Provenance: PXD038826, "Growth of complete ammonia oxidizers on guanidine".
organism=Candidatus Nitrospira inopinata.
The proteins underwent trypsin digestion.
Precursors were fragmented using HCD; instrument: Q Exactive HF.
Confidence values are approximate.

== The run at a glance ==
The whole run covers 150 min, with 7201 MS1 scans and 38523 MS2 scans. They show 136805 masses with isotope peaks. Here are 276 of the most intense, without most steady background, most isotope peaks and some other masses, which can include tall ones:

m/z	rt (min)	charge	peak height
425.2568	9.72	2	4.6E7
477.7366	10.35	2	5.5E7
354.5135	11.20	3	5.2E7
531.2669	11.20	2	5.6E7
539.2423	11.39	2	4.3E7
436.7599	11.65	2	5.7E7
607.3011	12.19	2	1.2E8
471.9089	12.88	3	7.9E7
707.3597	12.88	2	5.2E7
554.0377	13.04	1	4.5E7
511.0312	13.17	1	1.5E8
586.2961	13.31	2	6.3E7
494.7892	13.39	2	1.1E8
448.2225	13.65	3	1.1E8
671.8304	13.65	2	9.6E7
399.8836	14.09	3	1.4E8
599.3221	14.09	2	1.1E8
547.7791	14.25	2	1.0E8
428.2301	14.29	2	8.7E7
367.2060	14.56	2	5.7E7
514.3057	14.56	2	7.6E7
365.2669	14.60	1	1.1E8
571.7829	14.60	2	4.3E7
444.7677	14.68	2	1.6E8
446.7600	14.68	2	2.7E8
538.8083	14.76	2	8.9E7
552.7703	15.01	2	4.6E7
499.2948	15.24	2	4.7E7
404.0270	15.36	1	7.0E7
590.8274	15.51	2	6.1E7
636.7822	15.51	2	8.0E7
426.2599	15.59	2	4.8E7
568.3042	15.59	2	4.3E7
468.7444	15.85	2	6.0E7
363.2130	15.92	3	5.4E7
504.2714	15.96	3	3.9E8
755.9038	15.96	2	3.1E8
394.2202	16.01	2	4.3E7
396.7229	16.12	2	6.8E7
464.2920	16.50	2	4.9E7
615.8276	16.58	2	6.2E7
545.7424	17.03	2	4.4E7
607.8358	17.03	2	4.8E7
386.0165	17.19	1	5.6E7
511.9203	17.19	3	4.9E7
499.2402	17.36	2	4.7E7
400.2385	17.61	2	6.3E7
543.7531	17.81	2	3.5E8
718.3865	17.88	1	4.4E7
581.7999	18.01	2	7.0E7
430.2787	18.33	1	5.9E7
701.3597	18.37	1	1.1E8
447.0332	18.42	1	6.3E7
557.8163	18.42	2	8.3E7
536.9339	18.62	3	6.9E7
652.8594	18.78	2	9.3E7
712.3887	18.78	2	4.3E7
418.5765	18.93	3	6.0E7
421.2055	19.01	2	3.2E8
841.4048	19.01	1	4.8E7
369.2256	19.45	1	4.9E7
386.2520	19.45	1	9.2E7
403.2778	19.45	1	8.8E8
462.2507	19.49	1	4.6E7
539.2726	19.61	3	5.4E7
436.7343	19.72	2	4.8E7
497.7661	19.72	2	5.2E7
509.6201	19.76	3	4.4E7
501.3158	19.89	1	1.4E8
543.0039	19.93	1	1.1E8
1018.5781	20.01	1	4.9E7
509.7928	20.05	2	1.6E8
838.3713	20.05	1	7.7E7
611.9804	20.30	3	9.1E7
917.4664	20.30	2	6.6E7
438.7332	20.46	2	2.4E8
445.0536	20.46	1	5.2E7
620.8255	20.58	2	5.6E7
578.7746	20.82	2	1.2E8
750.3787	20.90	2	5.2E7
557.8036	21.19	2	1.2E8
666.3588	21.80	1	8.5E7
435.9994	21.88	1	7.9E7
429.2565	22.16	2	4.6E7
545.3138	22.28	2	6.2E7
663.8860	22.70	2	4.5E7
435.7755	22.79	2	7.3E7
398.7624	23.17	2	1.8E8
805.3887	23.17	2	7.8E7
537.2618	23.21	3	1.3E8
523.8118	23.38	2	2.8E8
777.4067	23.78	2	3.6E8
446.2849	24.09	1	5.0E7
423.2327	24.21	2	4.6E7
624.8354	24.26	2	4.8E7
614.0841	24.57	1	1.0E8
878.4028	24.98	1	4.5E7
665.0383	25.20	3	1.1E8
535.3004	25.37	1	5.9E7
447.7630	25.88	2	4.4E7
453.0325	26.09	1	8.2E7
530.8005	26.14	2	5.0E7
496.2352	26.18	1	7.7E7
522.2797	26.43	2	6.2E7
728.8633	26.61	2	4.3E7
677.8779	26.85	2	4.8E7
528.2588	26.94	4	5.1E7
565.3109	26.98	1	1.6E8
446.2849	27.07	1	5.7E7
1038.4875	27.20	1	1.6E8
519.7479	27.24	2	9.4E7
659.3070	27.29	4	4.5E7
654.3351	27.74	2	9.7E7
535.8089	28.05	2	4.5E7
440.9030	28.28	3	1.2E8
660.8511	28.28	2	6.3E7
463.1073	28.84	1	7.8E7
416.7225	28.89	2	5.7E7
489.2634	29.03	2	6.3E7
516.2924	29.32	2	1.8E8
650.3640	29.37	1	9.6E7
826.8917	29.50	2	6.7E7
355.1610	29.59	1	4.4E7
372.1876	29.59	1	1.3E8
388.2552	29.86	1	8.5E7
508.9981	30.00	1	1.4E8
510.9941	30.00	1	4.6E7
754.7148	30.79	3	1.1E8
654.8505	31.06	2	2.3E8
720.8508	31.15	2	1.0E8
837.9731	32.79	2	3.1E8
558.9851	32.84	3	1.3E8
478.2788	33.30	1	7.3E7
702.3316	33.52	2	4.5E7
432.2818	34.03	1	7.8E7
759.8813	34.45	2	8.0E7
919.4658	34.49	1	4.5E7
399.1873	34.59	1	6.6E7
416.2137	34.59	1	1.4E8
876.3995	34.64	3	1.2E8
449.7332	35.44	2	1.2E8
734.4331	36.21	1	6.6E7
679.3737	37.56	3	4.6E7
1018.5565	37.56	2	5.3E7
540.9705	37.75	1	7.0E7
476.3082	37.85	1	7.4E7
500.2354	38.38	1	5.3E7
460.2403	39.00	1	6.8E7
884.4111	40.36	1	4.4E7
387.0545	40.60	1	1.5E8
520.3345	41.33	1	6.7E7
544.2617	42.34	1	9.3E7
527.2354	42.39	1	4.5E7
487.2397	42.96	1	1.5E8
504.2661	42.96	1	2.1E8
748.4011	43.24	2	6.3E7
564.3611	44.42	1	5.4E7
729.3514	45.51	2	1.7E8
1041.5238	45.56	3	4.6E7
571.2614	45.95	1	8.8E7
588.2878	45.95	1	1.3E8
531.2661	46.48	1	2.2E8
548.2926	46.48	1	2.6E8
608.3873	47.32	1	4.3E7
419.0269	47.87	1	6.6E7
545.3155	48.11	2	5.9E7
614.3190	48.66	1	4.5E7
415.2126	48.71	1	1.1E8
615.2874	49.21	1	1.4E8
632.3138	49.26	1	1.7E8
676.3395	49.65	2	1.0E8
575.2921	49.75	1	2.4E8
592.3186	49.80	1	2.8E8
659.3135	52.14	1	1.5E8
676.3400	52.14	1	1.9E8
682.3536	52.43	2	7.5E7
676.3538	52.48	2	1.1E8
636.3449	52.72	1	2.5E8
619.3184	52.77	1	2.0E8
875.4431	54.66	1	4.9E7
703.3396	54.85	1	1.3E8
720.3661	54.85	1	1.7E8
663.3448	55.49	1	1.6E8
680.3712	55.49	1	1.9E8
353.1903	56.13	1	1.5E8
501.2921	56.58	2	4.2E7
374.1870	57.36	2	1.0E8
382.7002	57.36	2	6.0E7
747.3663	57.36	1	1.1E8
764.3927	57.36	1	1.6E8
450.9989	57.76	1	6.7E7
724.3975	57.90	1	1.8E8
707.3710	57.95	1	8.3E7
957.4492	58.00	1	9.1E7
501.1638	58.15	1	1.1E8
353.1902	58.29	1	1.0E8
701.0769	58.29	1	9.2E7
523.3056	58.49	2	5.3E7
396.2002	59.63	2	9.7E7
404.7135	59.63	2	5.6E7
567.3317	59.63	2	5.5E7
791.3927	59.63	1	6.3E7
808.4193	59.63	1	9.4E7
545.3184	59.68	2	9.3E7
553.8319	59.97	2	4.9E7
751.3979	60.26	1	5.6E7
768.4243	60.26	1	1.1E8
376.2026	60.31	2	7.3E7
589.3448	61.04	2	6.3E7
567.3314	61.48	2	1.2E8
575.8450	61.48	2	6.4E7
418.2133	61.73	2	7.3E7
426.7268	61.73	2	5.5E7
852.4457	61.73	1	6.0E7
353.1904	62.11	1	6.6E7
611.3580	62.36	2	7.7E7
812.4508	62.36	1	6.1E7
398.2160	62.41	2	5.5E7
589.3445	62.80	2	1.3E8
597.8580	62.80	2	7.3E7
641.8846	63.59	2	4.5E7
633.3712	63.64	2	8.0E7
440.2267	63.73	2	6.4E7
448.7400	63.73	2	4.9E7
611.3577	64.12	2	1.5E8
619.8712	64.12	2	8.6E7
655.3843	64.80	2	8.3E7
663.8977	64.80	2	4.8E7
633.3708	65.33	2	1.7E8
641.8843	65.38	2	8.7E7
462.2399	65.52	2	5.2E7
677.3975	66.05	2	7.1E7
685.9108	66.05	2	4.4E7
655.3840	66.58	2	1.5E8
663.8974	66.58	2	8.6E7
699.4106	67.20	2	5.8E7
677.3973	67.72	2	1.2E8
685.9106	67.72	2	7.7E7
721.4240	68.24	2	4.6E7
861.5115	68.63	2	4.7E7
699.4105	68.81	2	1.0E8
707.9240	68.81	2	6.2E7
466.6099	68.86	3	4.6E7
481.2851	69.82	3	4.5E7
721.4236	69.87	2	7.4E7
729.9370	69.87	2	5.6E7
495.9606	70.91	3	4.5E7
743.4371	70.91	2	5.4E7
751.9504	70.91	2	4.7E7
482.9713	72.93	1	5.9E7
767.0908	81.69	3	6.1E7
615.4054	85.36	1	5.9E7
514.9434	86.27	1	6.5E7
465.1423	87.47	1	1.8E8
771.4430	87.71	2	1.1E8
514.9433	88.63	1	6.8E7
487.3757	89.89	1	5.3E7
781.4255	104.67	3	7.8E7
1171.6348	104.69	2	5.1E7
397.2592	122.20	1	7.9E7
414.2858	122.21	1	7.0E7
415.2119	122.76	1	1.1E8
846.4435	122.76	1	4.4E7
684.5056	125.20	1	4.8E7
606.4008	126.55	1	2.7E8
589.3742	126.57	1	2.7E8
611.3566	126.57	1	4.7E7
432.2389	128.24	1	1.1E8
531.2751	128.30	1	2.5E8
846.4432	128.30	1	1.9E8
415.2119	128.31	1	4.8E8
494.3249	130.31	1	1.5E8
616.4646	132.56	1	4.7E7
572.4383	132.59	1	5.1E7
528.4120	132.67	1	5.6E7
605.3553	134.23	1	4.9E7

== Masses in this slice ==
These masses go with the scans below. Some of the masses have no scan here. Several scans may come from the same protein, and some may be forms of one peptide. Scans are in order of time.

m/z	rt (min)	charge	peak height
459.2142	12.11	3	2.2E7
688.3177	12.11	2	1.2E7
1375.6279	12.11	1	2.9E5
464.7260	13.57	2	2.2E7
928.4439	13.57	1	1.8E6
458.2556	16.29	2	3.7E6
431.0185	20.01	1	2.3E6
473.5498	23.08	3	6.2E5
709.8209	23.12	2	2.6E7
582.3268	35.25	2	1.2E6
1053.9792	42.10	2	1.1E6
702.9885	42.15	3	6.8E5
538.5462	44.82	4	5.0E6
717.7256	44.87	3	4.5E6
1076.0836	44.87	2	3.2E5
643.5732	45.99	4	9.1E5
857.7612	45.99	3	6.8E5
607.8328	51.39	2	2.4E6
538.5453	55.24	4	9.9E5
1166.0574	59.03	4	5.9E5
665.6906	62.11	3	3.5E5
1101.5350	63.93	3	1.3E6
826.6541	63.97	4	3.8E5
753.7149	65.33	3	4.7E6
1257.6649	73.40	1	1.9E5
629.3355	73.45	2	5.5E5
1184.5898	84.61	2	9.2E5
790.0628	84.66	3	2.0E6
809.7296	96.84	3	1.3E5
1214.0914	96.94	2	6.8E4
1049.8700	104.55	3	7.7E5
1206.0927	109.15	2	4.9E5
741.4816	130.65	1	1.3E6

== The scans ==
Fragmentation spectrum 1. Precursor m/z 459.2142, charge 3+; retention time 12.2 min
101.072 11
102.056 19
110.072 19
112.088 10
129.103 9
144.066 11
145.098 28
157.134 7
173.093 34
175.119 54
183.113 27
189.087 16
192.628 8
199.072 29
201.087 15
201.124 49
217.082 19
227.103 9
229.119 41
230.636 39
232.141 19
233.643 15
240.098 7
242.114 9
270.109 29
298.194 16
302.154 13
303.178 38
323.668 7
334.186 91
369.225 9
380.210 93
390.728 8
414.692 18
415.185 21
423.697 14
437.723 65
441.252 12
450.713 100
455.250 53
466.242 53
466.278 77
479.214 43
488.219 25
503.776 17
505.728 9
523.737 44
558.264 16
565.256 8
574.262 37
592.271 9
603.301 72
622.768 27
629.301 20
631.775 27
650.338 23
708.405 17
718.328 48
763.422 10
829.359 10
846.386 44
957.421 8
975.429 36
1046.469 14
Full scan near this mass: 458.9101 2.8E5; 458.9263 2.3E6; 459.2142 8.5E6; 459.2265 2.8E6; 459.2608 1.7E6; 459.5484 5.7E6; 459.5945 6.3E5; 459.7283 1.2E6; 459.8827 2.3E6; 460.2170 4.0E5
Candidate sequences:
- IDTAEQDHYAGR | 99%
Peak identities:
y5	603.301
y1	175.119
y4	466.242
a2	201.124
y6	718.328
y7	846.386
y9²⁺	523.737
y8-H2O²⁺	479.214
b2	229.119
y3	303.178
y10²⁺	574.262
y8	975.429
int TA	173.093
int DT-H2O	199.072
int TA-CO	145.098
y11-H2O²⁺	622.768
y11²⁺	631.775
y8²⁺	488.219
y7-NH3²⁺	415.185
y2	232.141
imm E	102.056
imm H	110.072
int DT	217.082
y7-H2O²⁺	414.692
int DT-CO	189.087
int AE	201.087
y9	1046.469
y7²⁺	423.697
y5²⁺	302.154
imm Q	101.072
imm R-NH3	112.088
y7-NH3	829.359
y8-H2O	957.421
y10-H2O²⁺	565.256

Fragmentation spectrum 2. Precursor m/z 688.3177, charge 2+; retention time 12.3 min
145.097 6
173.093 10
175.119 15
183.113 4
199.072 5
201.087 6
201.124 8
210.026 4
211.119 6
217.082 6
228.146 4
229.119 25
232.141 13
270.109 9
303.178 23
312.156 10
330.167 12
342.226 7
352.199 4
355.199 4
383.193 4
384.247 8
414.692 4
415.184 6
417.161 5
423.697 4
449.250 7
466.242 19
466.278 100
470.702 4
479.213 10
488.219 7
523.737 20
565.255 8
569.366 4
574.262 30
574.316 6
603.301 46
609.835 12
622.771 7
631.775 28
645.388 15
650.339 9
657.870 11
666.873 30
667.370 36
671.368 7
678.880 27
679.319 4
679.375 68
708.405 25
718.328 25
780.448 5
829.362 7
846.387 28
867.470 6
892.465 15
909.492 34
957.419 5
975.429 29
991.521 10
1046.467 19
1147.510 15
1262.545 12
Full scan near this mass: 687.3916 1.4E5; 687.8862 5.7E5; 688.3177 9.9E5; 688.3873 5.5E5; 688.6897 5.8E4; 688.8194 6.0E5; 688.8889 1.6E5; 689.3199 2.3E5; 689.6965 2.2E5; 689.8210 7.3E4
Same neutral mass as scan 1, at another charge and at about the same time. Shared peaks include scan 1's y7, y7²⁺, y8, y8²⁺, y9, y9²⁺, y10²⁺ and y11²⁺.
Candidate sequences:
- IDTAEQDHYAGR | 99%
Peak identities:
y5	603.301
y10²⁺	574.262
y8	975.429
y11²⁺	631.775
y7	846.387
b2	229.119
y6	718.328
y3	303.178
y9²⁺	523.737
y9	1046.467
y4	466.242
y10	1147.510
y1	175.119
y2	232.141
b3	330.167
y11	1262.545
y8-H2O²⁺	479.213
b3-H2O	312.156
int TA	173.093
a2	201.124
y10-H2O²⁺	565.255
y11-H2O²⁺	622.771
y7-NH3	829.362
y8²⁺	488.219
int TA-CO	145.097
int DT	217.082
int AE	201.087
y7-NH3²⁺	415.184
y8-H2O	957.419
int DTAE	417.161
int DT-H2O	199.072
b4-H2O	383.193
y7-H2O²⁺	414.692
y7²⁺	423.697
Probably co-isolated: ARRPADLEPPPR, 2+, precursor 687.89. Ions: b2 228.146, b3 384.247, y4 466.278, y6 708.405, b7 780.448, b8 909.492, y9 991.521

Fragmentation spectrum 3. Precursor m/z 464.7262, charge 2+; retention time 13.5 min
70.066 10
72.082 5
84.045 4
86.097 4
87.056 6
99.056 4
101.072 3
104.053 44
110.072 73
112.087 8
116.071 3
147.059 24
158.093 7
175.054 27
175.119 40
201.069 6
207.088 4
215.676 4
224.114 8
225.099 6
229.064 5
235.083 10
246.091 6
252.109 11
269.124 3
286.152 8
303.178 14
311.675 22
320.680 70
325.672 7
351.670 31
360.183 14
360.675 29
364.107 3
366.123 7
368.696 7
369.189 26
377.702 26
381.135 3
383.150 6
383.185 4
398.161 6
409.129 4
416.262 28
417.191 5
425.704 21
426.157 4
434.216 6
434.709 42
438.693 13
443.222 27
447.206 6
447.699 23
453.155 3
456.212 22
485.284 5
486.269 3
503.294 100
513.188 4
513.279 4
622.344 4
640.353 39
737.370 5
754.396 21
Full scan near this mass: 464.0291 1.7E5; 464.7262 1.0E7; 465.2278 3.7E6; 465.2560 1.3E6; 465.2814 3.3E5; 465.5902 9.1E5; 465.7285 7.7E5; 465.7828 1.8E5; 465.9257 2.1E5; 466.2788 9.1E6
Candidate sequences:
- [+43.0058]-MNHSLQR | 90%
Peak identities:
y4	503.294
imm H	110.072
y5²⁺	320.680
imm M	104.053
y1	175.119
y5	640.353
y3	416.262
b1	175.054
y6²⁺	377.702
y6-NH3²⁺	369.189
a1	147.059
y5-H2O²⁺	311.675
p-NH3²⁺	456.212
y6	754.396
y2	303.178
int NH	252.109
imm R-NH3	112.087
int NH-CO	224.114
y2-NH3	286.152
y6-H2O²⁺	368.696
y1-NH3	158.093
imm N	87.056
a3	398.161
int HS	225.099
y4-H2O	485.284
y6-NH3	737.370
b3	426.157
b3-NH3	409.129
int HS-H2O	207.088
imm Q-NH3	84.045
imm L/I	86.097
b4	513.188
y5-H2O	622.344
y4-NH3	486.269
imm Q	101.072

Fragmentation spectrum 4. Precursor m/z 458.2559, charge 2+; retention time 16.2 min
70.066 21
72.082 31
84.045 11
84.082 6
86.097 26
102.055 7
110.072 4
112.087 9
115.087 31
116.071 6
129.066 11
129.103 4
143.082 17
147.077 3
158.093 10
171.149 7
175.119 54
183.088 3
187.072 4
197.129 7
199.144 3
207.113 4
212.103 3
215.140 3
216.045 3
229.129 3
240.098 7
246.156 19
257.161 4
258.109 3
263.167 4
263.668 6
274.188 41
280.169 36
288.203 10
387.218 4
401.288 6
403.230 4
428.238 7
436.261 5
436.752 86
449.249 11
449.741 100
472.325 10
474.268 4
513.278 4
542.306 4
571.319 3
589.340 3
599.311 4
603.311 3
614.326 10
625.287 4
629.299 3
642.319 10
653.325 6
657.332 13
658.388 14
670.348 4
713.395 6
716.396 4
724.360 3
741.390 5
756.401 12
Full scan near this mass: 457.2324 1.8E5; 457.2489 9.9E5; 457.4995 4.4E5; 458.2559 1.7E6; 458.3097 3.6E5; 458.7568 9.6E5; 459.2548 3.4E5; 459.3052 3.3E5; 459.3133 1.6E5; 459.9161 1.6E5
Candidate sequences: unknown

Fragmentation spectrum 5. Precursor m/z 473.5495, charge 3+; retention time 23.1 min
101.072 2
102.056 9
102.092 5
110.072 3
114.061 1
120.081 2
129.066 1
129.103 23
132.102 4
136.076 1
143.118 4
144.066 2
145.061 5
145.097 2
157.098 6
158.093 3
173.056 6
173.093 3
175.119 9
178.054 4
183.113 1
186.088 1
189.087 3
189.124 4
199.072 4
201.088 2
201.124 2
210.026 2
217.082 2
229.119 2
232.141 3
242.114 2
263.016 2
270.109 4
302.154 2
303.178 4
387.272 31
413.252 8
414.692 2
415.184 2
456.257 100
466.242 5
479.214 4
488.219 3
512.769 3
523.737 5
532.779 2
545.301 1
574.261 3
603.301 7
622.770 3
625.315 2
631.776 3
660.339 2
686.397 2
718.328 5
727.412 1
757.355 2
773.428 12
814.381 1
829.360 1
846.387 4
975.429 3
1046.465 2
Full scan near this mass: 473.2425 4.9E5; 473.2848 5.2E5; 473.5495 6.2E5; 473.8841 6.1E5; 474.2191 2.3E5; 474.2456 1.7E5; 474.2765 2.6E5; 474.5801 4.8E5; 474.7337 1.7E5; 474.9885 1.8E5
Compared with scan 2, this peptide measures about 43.01 Da heavier. Shared peaks include scan 2's y6, y7, y8, y8²⁺, y9, y9²⁺, y10²⁺ and y11²⁺.
Candidate sequences:
- [+43.0058]-IDTAEQDHYAGR | 85%
- something unlisted | 15%
Peak identities:
a1	129.103
y1	175.119
imm E	102.056
y5	603.301
b1	157.098
y4	466.242
y6	718.328
y9²⁺	523.737
y3	303.178
y7	846.387
y8-H2O²⁺	479.214
y10²⁺	574.261
imm H	110.072
y11²⁺	631.776
b11²⁺	622.770
y8	975.429
y8²⁺	488.219
y2	232.141
y1-NH3	158.093
y7-NH3²⁺	415.184
y7-H2O²⁺	414.692
imm Q	101.072
y5²⁺	302.154
y9	1046.465
imm Y	136.076
y7-NH3	829.360

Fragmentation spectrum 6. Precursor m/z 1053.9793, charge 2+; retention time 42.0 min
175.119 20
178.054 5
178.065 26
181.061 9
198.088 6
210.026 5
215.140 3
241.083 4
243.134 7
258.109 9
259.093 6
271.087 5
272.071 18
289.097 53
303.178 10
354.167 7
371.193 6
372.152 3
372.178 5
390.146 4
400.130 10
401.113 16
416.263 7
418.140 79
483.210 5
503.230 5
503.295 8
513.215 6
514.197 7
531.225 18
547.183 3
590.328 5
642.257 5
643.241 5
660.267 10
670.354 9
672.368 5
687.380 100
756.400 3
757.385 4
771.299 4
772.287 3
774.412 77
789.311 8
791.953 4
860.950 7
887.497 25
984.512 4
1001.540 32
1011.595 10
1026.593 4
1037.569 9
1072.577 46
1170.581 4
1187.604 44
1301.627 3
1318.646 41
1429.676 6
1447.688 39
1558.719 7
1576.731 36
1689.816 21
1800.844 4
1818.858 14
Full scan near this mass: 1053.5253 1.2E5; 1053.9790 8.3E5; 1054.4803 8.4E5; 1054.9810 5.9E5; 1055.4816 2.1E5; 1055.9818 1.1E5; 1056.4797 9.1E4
Candidate sequences:
- C[+57.0215]QELEEMDANLSPSSLQR | 99%
Peak identities:
y6	687.380
b3	418.140
y7	774.412
b2	289.097
y10	1072.577
y11	1187.604
y12	1318.646
y13	1447.688
y14	1576.731
y9	1001.540
y8	887.497
y15	1689.816
y1	175.119
b4	531.225
b2-NH3	272.071
b3-NH3	401.113
y16	1818.858
b5	660.267
b3-H2O	400.130
y2	303.178
int QE	258.109
y6-NH3	670.354
y4	503.295
b6	789.311
int ELE-H2O	354.167
y3	416.263
b4-NH3	514.197
y14-H2O	1558.719
int EL	243.134
y13-H2O	1429.676
int QEL	371.193
int EE	259.093
b4-H2O	513.215
y5	590.328
b5-NH3	643.241
b2-H2O	271.087
a4	503.230
int ELE	372.178
b5-H2O	642.257
y11-NH3	1170.581
y7-NH3	757.385
b6-H2O	771.299
int EE-H2O	241.083
y9-NH3	984.512
y16-H2O	1800.844
a3	390.146
y12-NH3	1301.627
int EL-CO	215.140
y7-H2O	756.400
b6-NH3	772.287

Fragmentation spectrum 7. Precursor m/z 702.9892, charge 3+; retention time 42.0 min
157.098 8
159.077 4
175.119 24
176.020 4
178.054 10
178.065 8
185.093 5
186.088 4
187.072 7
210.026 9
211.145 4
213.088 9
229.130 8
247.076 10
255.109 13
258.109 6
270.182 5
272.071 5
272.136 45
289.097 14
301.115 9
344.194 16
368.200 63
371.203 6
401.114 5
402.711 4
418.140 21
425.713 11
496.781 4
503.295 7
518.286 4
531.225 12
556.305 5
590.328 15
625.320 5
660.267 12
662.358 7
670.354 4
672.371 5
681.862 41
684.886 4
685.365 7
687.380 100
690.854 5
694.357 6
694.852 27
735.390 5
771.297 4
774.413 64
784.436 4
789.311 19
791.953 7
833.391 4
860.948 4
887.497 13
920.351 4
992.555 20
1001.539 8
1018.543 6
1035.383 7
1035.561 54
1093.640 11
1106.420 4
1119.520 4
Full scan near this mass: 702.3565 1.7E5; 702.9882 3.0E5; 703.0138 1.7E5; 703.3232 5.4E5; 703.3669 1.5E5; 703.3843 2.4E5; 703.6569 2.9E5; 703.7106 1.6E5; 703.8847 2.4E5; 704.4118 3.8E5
The same neutral mass as scan 6, in a different charge state and at about the same time. Recurring here: that scan's b6, y1, y4, y5, y6, y7, y8 and y9.
Candidate sequences:
- C[+57.0215]QELEEMDANLSPSSLQR | 99%
Peak identities:
y6	687.380
y7	774.413
y1	175.119
b3	418.140
b6	789.311
y6²⁺	344.194
y5	590.328
b2	289.097
y8	887.497
b5	660.267
b4	531.225
int MD	247.076
int DAN	301.115
int SP-CO	157.098
y9	1001.539
int DA	187.072
b8	1035.383
y4	503.295
int QE	258.109
b3-NH3	401.114
int SP	185.093
b2-NH3	272.071
b9	1106.420
b6-H2O	771.297
y6-NH3	670.354
int AN	186.088
int DA-CO	159.077
b7	920.351

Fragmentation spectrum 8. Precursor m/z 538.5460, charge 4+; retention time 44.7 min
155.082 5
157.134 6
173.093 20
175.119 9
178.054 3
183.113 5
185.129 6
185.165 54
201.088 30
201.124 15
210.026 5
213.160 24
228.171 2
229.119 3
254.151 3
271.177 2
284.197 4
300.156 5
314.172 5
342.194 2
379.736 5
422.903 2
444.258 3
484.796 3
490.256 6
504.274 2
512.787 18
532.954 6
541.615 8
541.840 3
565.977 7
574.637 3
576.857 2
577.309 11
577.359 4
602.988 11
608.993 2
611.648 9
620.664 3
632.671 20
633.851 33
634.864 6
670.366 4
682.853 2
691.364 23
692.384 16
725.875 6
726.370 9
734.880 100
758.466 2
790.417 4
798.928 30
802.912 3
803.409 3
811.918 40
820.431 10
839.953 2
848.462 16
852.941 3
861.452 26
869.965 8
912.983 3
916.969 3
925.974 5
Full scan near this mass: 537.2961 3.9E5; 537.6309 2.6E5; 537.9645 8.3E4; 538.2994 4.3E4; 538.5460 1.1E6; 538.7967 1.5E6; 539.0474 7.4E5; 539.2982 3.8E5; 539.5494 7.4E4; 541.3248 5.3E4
Candidate sequences: no confident match

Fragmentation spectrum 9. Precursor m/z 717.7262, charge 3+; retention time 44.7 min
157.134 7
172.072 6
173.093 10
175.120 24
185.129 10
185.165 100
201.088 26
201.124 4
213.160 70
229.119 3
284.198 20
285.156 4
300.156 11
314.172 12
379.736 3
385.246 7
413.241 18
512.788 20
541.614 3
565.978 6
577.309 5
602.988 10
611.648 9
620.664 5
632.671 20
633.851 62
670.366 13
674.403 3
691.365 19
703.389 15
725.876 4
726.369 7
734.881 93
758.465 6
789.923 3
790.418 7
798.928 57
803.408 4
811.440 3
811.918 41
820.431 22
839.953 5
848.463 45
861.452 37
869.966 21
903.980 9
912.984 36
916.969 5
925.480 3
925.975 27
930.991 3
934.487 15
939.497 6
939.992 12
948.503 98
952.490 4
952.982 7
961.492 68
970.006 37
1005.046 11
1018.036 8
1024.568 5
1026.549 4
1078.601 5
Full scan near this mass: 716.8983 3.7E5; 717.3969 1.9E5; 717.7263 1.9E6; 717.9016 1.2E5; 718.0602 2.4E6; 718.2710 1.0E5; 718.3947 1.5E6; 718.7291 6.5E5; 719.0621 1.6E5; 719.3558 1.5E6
Candidate sequences:
- VLAEVK[+43.0058]SDLEHELSVQRR | 90%
Peak identities:
a2	185.165
y12²⁺	734.881
b2	213.160
y16-NH3²⁺	961.492
y10²⁺	633.851
y13-NH3²⁺	811.918
y16²⁺	970.006
y14-NH3²⁺	861.452
y15-NH3²⁺	925.975
int AE	201.088
y1	175.120
y13²⁺	820.431
y14²⁺	869.966
y8²⁺	512.788
b3	284.198
y11²⁺	691.365
b4	413.241
y15²⁺	934.487
int LAE	314.172
int AEV	300.156
int AE-CO	173.093
int LA	185.129
y17-NH3²⁺	1018.036
a4	385.246
y12-NH3²⁺	726.369
int LA-CO	157.134
y6	758.465
y8	1024.568
y9²⁺	577.309
int LS	201.124
y17²⁺	1026.549
y12-H2O²⁺	725.876
y15-H2O²⁺	925.480
y6²⁺	379.736
int EV	229.119

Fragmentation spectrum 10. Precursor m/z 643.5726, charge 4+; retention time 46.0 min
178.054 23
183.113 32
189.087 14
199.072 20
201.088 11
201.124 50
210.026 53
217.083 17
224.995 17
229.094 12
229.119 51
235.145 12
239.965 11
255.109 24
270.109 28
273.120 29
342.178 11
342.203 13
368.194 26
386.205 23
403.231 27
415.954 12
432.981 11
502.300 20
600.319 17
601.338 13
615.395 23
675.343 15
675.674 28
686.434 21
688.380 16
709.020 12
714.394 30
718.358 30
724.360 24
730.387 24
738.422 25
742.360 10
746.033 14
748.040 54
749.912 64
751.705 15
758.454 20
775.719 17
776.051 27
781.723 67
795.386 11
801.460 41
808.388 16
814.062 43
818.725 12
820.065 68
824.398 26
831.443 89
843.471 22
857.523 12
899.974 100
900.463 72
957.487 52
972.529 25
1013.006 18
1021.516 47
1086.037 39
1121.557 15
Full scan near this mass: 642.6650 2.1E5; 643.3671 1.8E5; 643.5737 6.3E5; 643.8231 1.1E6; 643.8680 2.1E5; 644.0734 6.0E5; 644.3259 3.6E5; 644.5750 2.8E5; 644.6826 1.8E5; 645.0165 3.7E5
Compared with scan 2, the neutral mass is about 1195.64 Da heavier. Recurring here: that scan's b2. Moved by the same mass, divided by the ion's charge: scan 2's y7²⁺ to 1021.516 (y17²⁺ here), y8²⁺ to 1086.037 (y18²⁺ here), y9²⁺ to 1121.557 (y19²⁺ here).
Candidate sequences:
- IDTAEQDHYAGRIEGLNWVLDR | 99%
Peak identities:
y15²⁺	899.974
y14²⁺	831.443
y21³⁺	820.065
y20³⁺	781.723
y13²⁺	749.912
y19³⁺	748.040
y16²⁺	957.487
b2	229.119
a2	201.124
y17²⁺	1021.516
y18²⁺	1086.037
y12²⁺	714.394
y2-NH3	273.120
y3	403.231
y8	972.529
y18³⁺	724.360
y3-NH3	386.205
y4	502.300
int DT-H2O	199.072
y17-NH3²⁺	1013.006
int DT	217.083
y15³⁺	600.319
y5	688.380
y19²⁺	1121.557
int DT-CO	189.087
int AE	201.088

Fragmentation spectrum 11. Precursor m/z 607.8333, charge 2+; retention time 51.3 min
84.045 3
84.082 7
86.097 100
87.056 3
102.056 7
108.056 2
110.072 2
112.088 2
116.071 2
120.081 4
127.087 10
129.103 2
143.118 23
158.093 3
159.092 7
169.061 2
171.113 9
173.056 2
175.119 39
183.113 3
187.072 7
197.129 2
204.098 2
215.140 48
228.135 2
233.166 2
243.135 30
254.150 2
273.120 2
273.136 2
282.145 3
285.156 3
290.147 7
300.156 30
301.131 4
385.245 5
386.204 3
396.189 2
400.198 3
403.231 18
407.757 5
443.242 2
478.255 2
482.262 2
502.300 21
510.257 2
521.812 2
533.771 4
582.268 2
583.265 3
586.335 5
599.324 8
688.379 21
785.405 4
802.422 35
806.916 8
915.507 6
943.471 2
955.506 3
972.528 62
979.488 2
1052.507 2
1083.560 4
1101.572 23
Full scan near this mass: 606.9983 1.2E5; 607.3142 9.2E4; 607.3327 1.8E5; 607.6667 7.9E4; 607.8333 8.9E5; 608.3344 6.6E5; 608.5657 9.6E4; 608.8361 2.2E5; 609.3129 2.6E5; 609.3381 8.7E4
Relative to scan 10, this peptide measures about 1356.61 Da lighter. Recurring here: scan 10's y3, y4, y5 and y8.
Candidate sequences:
- IEGLNWVLDR | 99%
Peak identities:
imm L/I	86.097
y8	972.528
a2	215.140
y1	175.119
y6	802.422
b3	300.156
b2	243.135
int GL-CO	143.118
y9	1101.572
y4	502.300
y5	688.379
y3	403.231
int GL	171.113
p-NH3²⁺	599.324
int EG	187.072
imm E	102.056
y2	290.147
imm W	159.092
y7	915.507
int NW	301.131
y9-H2O	1083.560
b3-H2O	282.145
y8-NH3	955.506
int GLN	285.156
y1-NH3	158.093
y3-NH3	386.204
imm N	87.056
imm E-H2O	84.045
int NWV	400.198
int LN	228.135
int NW-CO	273.136
y2-NH3	273.120
y8-NH3²⁺	478.255
imm R-NH3	112.088
int EG-H2O	169.061
b5-NH3	510.257

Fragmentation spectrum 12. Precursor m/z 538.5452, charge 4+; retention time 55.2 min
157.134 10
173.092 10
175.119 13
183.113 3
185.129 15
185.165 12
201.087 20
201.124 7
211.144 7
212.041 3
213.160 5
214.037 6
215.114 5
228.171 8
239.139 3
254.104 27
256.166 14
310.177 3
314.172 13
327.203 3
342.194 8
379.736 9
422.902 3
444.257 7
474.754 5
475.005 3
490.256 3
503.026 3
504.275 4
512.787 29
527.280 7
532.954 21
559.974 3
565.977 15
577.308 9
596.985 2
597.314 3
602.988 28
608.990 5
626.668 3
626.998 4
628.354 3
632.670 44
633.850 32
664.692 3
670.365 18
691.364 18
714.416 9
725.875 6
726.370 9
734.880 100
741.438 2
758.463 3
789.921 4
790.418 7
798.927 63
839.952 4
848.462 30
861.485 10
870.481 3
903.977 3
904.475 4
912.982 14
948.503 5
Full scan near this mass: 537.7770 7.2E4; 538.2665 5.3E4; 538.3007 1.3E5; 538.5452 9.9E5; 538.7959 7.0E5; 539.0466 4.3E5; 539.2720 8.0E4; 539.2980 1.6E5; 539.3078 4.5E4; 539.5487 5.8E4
The same neutral mass as scan 9, at another charge, but 10 min later. A modification may sit on another residue here, which would move the fragments between the two sites. Recurring here: scan 9's y1, y6, y6²⁺, y8²⁺, y9²⁺, y10²⁺, y11²⁺ and y12²⁺.
Candidate sequences:
- [+43.0058]-VLAEVKSDLEHELSVQRR | 65%
- something unlisted | 35%
Peak identities:
y12²⁺	734.880
y13²⁺	798.927
y16³⁺	632.670
y10²⁺	633.850
y14²⁺	848.462
y8²⁺	512.787
y13³⁺	532.954
int AE	201.087
y17³⁺	670.365
y11²⁺	691.364
int LA	185.129
y14³⁺	565.977
y15²⁺	912.982
b2	256.166
int LAE	314.172
y1	175.119
int AE-CO	173.092
int LA-CO	157.134
y9²⁺	577.308
y6²⁺	379.736
y12-NH3²⁺	726.370
y8³⁺	342.194
a2	228.171
y13-NH3²⁺	790.418
y7²⁺	444.257
int LS	201.124
y12-H2O²⁺	725.875
y16²⁺	948.503
y15³⁺	608.990
y16⁴⁺	474.754
y13-H2O²⁺	789.921
y15-NH3²⁺	904.475
y14-NH3²⁺	839.952
y8-NH3²⁺	504.275
y6	758.463
b3	327.203
y10³⁺	422.902
y17⁴⁺	503.026
y7-NH3	870.481
y15-H2O²⁺	903.977
y5-NH3	628.354
int LS-H2O	183.113
y16⁴⁺ 13C	475.005
y12³⁺	490.256
y6-NH3	741.438

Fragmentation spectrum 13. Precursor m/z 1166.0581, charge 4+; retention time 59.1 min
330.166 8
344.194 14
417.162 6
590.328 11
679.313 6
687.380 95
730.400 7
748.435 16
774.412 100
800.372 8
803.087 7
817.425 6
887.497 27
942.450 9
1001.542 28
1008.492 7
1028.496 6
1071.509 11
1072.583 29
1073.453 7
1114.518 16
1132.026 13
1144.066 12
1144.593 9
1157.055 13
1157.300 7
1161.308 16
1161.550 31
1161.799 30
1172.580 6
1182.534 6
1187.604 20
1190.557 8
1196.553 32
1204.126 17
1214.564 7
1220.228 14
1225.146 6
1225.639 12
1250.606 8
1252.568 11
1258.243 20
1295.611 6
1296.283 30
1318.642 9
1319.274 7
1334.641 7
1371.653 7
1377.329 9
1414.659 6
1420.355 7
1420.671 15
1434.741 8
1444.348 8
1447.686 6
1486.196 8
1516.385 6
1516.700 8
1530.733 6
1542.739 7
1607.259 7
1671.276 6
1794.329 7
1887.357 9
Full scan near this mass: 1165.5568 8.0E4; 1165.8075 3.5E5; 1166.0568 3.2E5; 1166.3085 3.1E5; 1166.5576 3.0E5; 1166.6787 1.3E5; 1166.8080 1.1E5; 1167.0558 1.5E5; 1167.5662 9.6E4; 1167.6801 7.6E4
Candidate sequences:
- IDTAEQDHYAGRIEGLNWVLDRC[+57.0215]QELEEMDANLSPSSLQR selected as M+2 | 99%
Peak identities:
y7	774.412
y6	687.380
b30³⁺	1196.553
p-NH3⁴⁺ 13C	1161.550
p-NH3⁴⁺ 13C2	1161.799
y33³⁺	1296.283
y10	1072.583
y9	1001.542
y8	887.497
b32³⁺	1258.243
y11	1187.604
b28³⁺	1114.518
p-NH3⁴⁺	1161.308
b31³⁺	1220.228
y6²⁺	344.194
y19²⁺	1132.026
b27³⁺	1071.509
y5	590.328
y12	1318.642
b17²⁺	942.450
y35³⁺	1377.329
b14²⁺	800.372
b3	330.166
b21-NH3²⁺	1190.557
y32³⁺	1250.606
y34³⁺	1334.641
b30²⁺	1794.329
b9	1073.453
y36³⁺	1420.355
b12²⁺	679.313
y22²⁺	1295.611
y13	1447.686
y26²⁺	1530.733
b28²⁺	1671.276
y30³⁺	1172.580
b26³⁺	1028.496
int DTAE	417.162

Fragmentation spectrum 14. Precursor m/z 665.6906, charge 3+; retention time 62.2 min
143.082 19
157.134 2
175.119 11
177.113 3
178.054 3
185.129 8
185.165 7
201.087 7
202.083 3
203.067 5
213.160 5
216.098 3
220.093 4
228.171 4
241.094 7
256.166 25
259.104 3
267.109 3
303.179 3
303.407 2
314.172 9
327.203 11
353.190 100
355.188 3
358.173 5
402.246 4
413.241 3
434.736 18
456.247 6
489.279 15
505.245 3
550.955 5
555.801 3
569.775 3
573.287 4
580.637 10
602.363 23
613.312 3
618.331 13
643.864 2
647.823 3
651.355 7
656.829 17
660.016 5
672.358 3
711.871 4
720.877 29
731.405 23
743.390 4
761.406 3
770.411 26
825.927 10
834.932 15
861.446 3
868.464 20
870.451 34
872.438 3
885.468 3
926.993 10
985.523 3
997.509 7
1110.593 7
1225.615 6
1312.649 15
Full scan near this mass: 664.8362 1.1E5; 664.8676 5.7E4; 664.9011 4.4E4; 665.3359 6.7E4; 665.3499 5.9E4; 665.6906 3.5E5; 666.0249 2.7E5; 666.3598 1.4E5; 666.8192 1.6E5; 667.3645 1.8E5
Relative to scan 9, the neutral mass is about 156.11 Da lighter. Recurring here: that scan's y1. Shifted by that mass, divided by the ion's charge: that scan's y6 to 602.363 (y5 here), y8 to 868.464 (y7 here), y8²⁺ to 434.736 (y7²⁺ here), y10²⁺ to 555.801 (y9²⁺ here), y11²⁺ to 613.312 (y10²⁺ here).
Candidate sequences:
- [+43.0058]-VLAEVKSDLEHELSVQR | 90%
Peak identities:
y15²⁺	870.451
y12²⁺	720.877
y13²⁺	770.411
b2	256.166
y5	602.363
y6	731.405
y7	868.464
b1	143.082
y7²⁺	434.736
y11²⁺	656.829
y14²⁺	834.932
y4	489.279
y11	1312.649
y16³⁺	618.331
b3	327.203
y1	175.119
y15³⁺	580.637
y16²⁺	926.993
y14-H2O²⁺	825.927
int LAE	314.172
int LA	185.129
y9	1110.593
y8	997.509
int AE	201.087
b4	456.247
y10	1225.615
p-NH3³⁺	660.016
int SD	203.067
a2	228.171
y12-H2O²⁺	711.871
y3	402.246
y10²⁺	613.312
int LAEV	413.241
y9²⁺	555.801
y2	303.179
int EH	267.109
y15-H2O²⁺	861.446
y11-H2O²⁺	647.823
y13-H2O²⁺	761.406
b8	885.468
int LA-CO	157.134

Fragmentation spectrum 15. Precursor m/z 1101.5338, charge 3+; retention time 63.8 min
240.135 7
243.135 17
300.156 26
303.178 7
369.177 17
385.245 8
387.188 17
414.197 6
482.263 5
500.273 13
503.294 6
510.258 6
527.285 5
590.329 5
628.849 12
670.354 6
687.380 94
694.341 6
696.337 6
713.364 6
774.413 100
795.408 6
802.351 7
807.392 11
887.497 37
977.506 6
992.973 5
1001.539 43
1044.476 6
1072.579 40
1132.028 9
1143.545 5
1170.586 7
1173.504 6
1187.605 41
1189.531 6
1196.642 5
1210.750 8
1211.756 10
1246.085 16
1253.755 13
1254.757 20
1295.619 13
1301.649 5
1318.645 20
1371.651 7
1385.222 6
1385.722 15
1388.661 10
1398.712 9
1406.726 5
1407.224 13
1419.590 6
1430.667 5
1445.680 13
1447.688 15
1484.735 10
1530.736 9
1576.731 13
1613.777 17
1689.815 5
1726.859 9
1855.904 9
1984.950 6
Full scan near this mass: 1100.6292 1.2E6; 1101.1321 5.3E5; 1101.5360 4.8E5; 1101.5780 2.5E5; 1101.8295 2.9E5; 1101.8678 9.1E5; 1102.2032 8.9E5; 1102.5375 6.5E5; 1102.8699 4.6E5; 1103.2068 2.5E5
Against scan 7, the neutral mass is about 1195.63 Da heavier. Recurring here: that scan's y4, y5, y6, y7, y8 and y9. Shifted by that mass: that scan's b2 to 1484.735 (b12 here), b3 to 1613.777 (b13 here), b4 to 1726.859 (b14 here), b5 to 1855.904 (b15 here), b6 to 1984.950 (b16 here).
Candidate sequences:
- IEGLNWVLDRC[+57.0215]QELEEMDANLSPSSLQR | 99%
Peak identities:
y7	774.413
y6	687.380
y9	1001.539
y11	1187.605
y10	1072.579
y8	887.497
b3	300.156
y12	1318.645
b13	1613.777
b2	243.135
y21²⁺	1246.085
y13	1447.688
y22²⁺	1295.619
y14	1576.731
y24²⁺	1445.680
b13²⁺	807.392
y23²⁺	1388.661
b12	1484.735
y19²⁺	1132.028
b15	1855.904
y26²⁺	1530.736
b14	1726.859
y11-NH3	1170.586
y2	303.178
b7-NH3	795.408
b6	713.364
y6-NH3	670.354
b6-NH3	696.337
y4	503.294
int EGLN	414.197
b5-NH3	510.258
b16	1984.950
y5	590.329
b5	527.285
y15	1689.815
b16²⁺	992.973
y13-NH3	1430.667
b10	1196.642

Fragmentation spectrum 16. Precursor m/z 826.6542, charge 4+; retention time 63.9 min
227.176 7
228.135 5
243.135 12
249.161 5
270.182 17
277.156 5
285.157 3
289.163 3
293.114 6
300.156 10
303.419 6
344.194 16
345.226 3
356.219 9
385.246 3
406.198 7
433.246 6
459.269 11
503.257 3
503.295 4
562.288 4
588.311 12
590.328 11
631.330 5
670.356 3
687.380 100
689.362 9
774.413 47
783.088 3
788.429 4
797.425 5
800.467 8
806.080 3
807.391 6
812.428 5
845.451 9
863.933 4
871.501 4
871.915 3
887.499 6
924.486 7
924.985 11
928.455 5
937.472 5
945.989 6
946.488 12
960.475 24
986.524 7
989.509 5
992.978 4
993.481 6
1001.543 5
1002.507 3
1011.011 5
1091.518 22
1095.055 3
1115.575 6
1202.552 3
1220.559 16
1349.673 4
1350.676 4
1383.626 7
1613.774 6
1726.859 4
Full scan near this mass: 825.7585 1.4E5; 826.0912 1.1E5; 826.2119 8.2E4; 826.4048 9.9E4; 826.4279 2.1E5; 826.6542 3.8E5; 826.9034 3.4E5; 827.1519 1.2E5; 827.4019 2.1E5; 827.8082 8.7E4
Candidate sequences:
- IEGLNWVLDRC[+57.0215]QELEEMDANLSPSSLQR selected as M+1 | 90%
Peak identities:
y6	687.380
y7	774.413
y6²⁺	344.194
b2	243.135
y5	590.328
b3	300.156
b13²⁺	807.391
y8	887.499
b13	1613.774
b16²⁺ 13C	993.481
y9	1001.543
int LN	228.135
b7	812.428
b15²⁺	928.455
y4	503.295
b14	1726.859
b16²⁺	992.978
b14²⁺	863.933
y6-NH3	670.356
int GLN	285.157

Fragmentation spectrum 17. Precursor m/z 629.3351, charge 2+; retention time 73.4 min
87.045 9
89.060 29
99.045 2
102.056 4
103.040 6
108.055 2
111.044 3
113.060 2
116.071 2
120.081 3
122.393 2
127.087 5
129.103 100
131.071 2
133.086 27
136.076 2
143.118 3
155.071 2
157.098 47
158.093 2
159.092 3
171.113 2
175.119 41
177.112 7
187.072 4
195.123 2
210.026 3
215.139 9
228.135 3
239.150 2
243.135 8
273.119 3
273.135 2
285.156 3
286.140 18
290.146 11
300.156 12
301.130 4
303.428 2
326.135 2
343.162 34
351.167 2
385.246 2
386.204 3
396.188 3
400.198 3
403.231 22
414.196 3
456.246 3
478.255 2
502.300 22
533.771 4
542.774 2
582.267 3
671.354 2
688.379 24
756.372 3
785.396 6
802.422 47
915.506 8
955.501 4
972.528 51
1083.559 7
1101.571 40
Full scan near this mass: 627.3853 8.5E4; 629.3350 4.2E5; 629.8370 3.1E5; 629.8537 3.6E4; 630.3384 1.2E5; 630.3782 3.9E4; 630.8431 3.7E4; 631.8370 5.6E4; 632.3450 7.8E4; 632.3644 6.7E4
Compared with scan 11, the neutral mass is about 43.00 Da heavier. Recurring here: scan 11's y2, y3, y4, y5, y6, y7, y8 and y9. Shifted by that mass: that scan's b2 to 286.140, b3 to 343.162.
Candidate sequences:
- [+43.0058]-IEGLNWVLDR | 85%
- something unlisted | 15%
Peak identities:
a1	129.103
y8	972.528
b1	157.098
y6	802.422
y1	175.119
y9	1101.571
b3	343.162
y5	688.379
y3	403.231
y4	502.300
b2	286.140
int EGL	300.156
y2	290.146
y7	915.506
b9	1083.559
y6-NH3	785.396
y8-NH3	955.501
int EG	187.072
imm E	102.056
int NW	301.130
int GL-CO	143.118
b4	456.246
int LN	228.135
int EGLN	414.196
imm W	159.092
int GLN	285.156
b6	756.372
y2-NH3	273.119
y3-NH3	386.204
int NWV	400.198
y9-NH3²⁺	542.774
int NW-CO	273.135
int GL	171.113
y1-NH3	158.093
y8-NH3²⁺	478.255
y5-NH3	671.354

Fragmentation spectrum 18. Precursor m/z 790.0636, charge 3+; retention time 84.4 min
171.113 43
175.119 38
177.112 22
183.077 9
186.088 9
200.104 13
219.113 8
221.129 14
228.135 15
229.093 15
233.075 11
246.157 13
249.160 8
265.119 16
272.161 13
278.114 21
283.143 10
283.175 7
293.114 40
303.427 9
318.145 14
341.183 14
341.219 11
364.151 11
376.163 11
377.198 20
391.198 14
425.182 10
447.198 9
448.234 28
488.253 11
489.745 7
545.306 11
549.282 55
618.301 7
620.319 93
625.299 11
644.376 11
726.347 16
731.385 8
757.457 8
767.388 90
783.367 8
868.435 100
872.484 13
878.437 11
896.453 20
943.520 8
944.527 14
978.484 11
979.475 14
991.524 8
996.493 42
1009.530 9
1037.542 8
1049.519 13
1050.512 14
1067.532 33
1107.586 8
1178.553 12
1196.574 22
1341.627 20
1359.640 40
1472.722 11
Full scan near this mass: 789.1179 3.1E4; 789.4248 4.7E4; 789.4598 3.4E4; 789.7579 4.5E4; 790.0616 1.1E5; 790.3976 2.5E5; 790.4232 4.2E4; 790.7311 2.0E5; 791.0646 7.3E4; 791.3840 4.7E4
Candidate sequences:
- AVTSFYNLIYEAQTFATAMAR | 99%
Peak identities:
y8	868.435
y6	620.319
y7	767.388
y5	549.282
b2	171.113
y9	996.493
y12	1359.640
int YE	293.114
y1	175.119
y10	1067.532
y4	448.234
y11	1196.574
int YN	278.114
y12-H2O	1341.627
y3	377.198
b8	896.453
int YE-CO	265.119
int NL	228.135
y9-NH3	979.475
int YNL	391.198
y10-NH3	1050.512
b4-H2O	341.183
b3	272.161
y10-H2O	1049.519
y2	246.157
int AQ	200.104
b5-H2O	488.253
int NLI	341.219
y13	1472.722
int YEA	364.151
b8-H2O	878.437
y9-H2O	978.484
int FYN	425.182
b9	1009.530
b7	783.367
int FA	219.113
b9-H2O	991.524
y9-H2O²⁺	489.745

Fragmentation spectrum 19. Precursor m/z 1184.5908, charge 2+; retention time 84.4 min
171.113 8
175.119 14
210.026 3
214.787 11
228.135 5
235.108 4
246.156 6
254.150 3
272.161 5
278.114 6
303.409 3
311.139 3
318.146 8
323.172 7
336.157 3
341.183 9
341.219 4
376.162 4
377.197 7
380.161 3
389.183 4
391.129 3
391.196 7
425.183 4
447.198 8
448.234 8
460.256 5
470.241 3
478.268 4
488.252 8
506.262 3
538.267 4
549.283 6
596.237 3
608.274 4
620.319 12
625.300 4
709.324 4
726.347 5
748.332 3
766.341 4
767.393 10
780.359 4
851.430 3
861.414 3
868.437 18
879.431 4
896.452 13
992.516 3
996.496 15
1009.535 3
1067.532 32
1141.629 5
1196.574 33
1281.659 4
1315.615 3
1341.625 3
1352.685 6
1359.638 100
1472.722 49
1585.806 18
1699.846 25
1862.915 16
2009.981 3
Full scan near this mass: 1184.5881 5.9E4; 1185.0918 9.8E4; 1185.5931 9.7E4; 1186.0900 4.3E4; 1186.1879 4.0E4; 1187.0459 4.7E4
The same neutral mass as scan 18, at another charge and at about the same time. Shared peaks include that scan's y6, y7, y8, y9, y10, y11, y12 and y13.
Candidate sequences:
- AVTSFYNLIYEAQTFATAMAR | 99%
Peak identities:
y12	1359.638
y13	1472.722
y11	1196.574
y10	1067.532
y15	1699.846
y14	1585.806
y8	868.437
y16	1862.915
y9	996.496
y1	175.119
b8	896.452
y6	620.319
y7	767.393
b4-H2O	341.183
int TSF-H2O	318.146
b2	171.113
y4	448.234
b5-H2O	488.252
y3	377.197
int YNL	391.196
y5	549.283
y2	246.156
int YN	278.114
int NL	228.135
b3	272.161
b8-NH3	879.431
int NLI	341.219
b7-NH3	766.341
a5	478.268
int SF	235.108
int FYNL	538.267
int FYN	425.183
y12-H2O	1341.625
y17	2009.981
b5	506.262
int TSF	336.157
b3-H2O	254.150
int FY	311.139
b9-NH3	992.516
b9	1009.535

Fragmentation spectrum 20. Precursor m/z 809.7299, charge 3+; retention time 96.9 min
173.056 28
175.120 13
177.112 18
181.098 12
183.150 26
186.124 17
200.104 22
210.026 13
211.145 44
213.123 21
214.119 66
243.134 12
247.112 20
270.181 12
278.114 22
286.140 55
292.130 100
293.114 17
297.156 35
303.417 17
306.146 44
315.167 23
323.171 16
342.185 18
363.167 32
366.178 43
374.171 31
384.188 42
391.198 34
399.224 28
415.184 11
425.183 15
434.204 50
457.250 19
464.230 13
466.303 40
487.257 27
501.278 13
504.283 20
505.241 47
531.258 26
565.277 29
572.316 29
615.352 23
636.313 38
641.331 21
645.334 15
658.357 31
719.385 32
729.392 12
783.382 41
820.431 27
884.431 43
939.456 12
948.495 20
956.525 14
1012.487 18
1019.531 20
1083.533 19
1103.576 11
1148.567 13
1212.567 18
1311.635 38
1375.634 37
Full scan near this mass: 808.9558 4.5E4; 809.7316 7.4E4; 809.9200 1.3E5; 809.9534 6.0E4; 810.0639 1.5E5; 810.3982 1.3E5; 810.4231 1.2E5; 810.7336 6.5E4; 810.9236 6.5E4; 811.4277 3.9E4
Candidate sequences:
- [+43.0058]-AVTSFYNLIYEAQTFATAM[+15.9949]AR | 85%
- something unlisted | 15%
Peak identities:
b2	214.119
y8-NH3²⁺	434.204
y8	884.431
b4-H2O	384.188
y7	783.382
y6	636.313
y12-CH4SO	1311.635
y12	1375.634
b3-H2O	297.156
int YNL	391.198
y7-CH4SO	719.385
y6-CH4SO	572.316
y5	565.277
y8-CH4SO	820.431
b5-H2O	531.258
b3	315.167
y9-CH4SO	948.495
y10-CH4SO	1019.531
int YNLI	504.283
y10	1083.533
y9	1012.487
y11	1212.567
a2	186.124
int FYN	425.183
y4	464.230
y5-CH4SO	501.278
y1	175.120
y11-CH4SO	1148.567
b8	939.456

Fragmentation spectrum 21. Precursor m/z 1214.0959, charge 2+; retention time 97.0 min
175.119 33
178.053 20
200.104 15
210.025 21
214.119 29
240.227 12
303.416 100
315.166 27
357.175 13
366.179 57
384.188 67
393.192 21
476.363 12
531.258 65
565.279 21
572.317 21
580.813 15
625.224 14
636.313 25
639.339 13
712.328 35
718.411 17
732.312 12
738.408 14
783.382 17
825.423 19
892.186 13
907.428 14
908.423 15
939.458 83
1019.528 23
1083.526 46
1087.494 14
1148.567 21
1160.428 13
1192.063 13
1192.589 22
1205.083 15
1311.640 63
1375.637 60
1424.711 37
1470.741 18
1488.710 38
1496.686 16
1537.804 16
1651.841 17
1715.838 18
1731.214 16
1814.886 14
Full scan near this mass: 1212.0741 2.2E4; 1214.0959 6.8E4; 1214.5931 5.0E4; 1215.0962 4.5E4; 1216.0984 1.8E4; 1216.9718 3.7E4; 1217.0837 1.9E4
The same neutral mass as scan 20, in a different charge state and at about the same time. Recurring here: scan 20's b3, b8, y1, y5, y6, y7, y10 and y12.
Candidate sequences:
- [+43.0058]-AVTSFYNLIYEAQTFATAM[+15.9949]AR | 90%
Peak identities:
b8	939.458
b4-H2O	384.188
b5-H2O	531.258
y12-CH4SO	1311.640
y12	1375.637
y10	1083.526
y13	1488.710
y13-CH4SO	1424.711
b6	712.328
y1	175.119
b2	214.119
b3	315.166
y6	636.313
y10-CH4SO	1019.528
y5	565.279
y20-NH3²⁺	1148.567
y3	393.192
y6-CH4SO	572.317
y15	1715.838
y7	783.382
y15-CH4SO	1651.841
y14-CH4SO	1537.804
p-H2O²⁺	1205.083
int AQ	200.104

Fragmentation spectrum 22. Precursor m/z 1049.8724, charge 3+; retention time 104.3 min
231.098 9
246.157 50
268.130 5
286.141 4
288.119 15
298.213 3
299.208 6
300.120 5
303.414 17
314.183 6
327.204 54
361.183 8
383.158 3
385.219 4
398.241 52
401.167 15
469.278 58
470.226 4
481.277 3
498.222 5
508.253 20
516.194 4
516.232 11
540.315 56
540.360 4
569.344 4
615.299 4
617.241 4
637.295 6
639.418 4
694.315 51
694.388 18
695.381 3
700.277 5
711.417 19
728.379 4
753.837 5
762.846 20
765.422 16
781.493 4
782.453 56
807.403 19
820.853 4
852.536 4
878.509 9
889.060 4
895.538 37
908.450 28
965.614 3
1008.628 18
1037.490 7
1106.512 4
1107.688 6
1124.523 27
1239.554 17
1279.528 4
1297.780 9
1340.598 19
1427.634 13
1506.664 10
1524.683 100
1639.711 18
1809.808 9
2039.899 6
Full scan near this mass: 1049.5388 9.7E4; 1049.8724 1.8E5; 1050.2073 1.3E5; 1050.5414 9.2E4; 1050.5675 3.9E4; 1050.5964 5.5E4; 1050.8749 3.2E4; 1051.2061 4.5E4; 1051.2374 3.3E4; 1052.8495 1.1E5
Candidate sequences: not identified

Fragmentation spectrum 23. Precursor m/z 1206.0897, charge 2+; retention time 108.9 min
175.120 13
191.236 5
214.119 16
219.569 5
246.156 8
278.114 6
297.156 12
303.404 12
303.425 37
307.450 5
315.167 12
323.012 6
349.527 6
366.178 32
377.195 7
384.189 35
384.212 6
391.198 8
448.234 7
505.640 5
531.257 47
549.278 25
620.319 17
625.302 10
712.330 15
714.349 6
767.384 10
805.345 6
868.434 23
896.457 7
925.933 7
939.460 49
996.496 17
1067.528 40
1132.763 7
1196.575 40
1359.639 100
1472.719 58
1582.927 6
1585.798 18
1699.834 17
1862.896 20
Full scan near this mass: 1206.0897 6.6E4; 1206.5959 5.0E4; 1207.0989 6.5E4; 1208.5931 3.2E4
Relative to scan 20, the neutral mass is about 16.00 Da lighter. Recurring here: scan 20's b2, b3, b8 and y1. Shifted by that mass: scan 20's y4 to 448.234, y5 to 549.278, y6 to 620.319, y7 to 767.384, y8 to 868.434.
Candidate sequences:
- [+43.0058]-AVTSFYNLIYEAQTFATAMAR | 80%
- something unlisted | 20%
Peak identities:
y12	1359.639
y13	1472.719
b8	939.460
b5-H2O	531.257
y11	1196.575
y10	1067.528
b4-H2O	384.189
y5	549.278
y8	868.434
b16	1862.896
y14	1585.798
y9	996.496
y6	620.319
y15	1699.834
b2	214.119
b6	712.330
y1	175.120
b3	315.167
b3-H2O	297.156
y7	767.384
y2	246.156
int YNL	391.198
y4	448.234
y3	377.195
int YN	278.114

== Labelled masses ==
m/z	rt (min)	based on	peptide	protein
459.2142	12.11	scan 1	IDTAEQDHYAGR	Uncharacterized protein (A0A0S4KN20)
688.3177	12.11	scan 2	IDTAEQDHYAGR	Uncharacterized protein (A0A0S4KN20)
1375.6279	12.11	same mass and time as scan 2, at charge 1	IDTAEQDHYAGR	Uncharacterized protein (A0A0S4KN20)
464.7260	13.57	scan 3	[+43.0058]-MNHSLQR	Uncharacterized protein (A0A0S4KN20)
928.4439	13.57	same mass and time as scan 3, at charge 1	[+43.0058]-MNHSLQR	Uncharacterized protein (A0A0S4KN20)
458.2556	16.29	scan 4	unlabelled	-
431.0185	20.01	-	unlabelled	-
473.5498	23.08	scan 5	[+43.0058]-IDTAEQDHYAGR	Uncharacterized protein (A0A0S4KN20)
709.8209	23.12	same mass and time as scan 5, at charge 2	[+43.0058]-IDTAEQDHYAGR	Uncharacterized protein (A0A0S4KN20)
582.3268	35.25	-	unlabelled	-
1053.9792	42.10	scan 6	C[+57.0215]QELEEMDANLSPSSLQR	Uncharacterized protein (A0A0S4KN20)
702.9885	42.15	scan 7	C[+57.0215]QELEEMDANLSPSSLQR	Uncharacterized protein (A0A0S4KN20)
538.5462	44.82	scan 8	unlabelled	-
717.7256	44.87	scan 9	VLAEVK[+43.0058]SDLEHELSVQRR	Uncharacterized protein (A0A0S4KN20)
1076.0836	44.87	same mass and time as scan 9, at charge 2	VLAEVK[+43.0058]SDLEHELSVQRR	Uncharacterized protein (A0A0S4KN20)
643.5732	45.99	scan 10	IDTAEQDHYAGRIEGLNWVLDR	Uncharacterized protein (A0A0S4KN20)
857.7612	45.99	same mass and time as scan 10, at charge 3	IDTAEQDHYAGRIEGLNWVLDR	Uncharacterized protein (A0A0S4KN20)
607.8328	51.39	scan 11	IEGLNWVLDR	Uncharacterized protein (A0A0S4KN20)
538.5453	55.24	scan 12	[+43.0058]-VLAEVKSDLEHELSVQRR (uncertain)	Uncharacterized protein (A0A0S4KN20), if the peptide is right
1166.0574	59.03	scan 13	IDTAEQDHYAGRIEGLNWVLDRC[+57.0215]QELEEMDANLSPSSLQR selected as M+2	Uncharacterized protein (A0A0S4KN20)
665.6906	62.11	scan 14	[+43.0058]-VLAEVKSDLEHELSVQR	Uncharacterized protein (A0A0S4KN20)
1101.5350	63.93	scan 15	IEGLNWVLDRC[+57.0215]QELEEMDANLSPSSLQR	Uncharacterized protein (A0A0S4KN20)
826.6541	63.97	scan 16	IEGLNWVLDRC[+57.0215]QELEEMDANLSPSSLQR selected as M+1	Uncharacterized protein (A0A0S4KN20)
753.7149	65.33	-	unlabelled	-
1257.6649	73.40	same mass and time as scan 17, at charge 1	[+43.0058]-IEGLNWVLDR	Uncharacterized protein (A0A0S4KN20)
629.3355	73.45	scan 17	[+43.0058]-IEGLNWVLDR	Uncharacterized protein (A0A0S4KN20)
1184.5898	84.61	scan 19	AVTSFYNLIYEAQTFATAMAR	Uncharacterized protein (A0A0S4KN20)
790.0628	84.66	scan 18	AVTSFYNLIYEAQTFATAMAR	Uncharacterized protein (A0A0S4KN20)
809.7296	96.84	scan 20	[+43.0058]-AVTSFYNLIYEAQTFATAM[+15.9949]AR	Uncharacterized protein (A0A0S4KN20)
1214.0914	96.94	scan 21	[+43.0058]-AVTSFYNLIYEAQTFATAM[+15.9949]AR	Uncharacterized protein (A0A0S4KN20)
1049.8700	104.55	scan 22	unlabelled	-
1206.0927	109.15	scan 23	[+43.0058]-AVTSFYNLIYEAQTFATAMAR (uncertain)	Uncharacterized protein (A0A0S4KN20), if the peptide is right
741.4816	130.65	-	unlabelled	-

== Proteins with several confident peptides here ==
- Scans 1, 2, 3, 5, 6, 7, 9, 10, 11, 13, 14, 15, 16, 17, 18, 19, 20 and 21: 10 peptides of Uncharacterized protein (NITINOP_0868, A0A0S4KN20, Candidatus Nitrospira). These scans cover residues 1-86 of its 122 residues. Scans 12 and 23 may belong here too.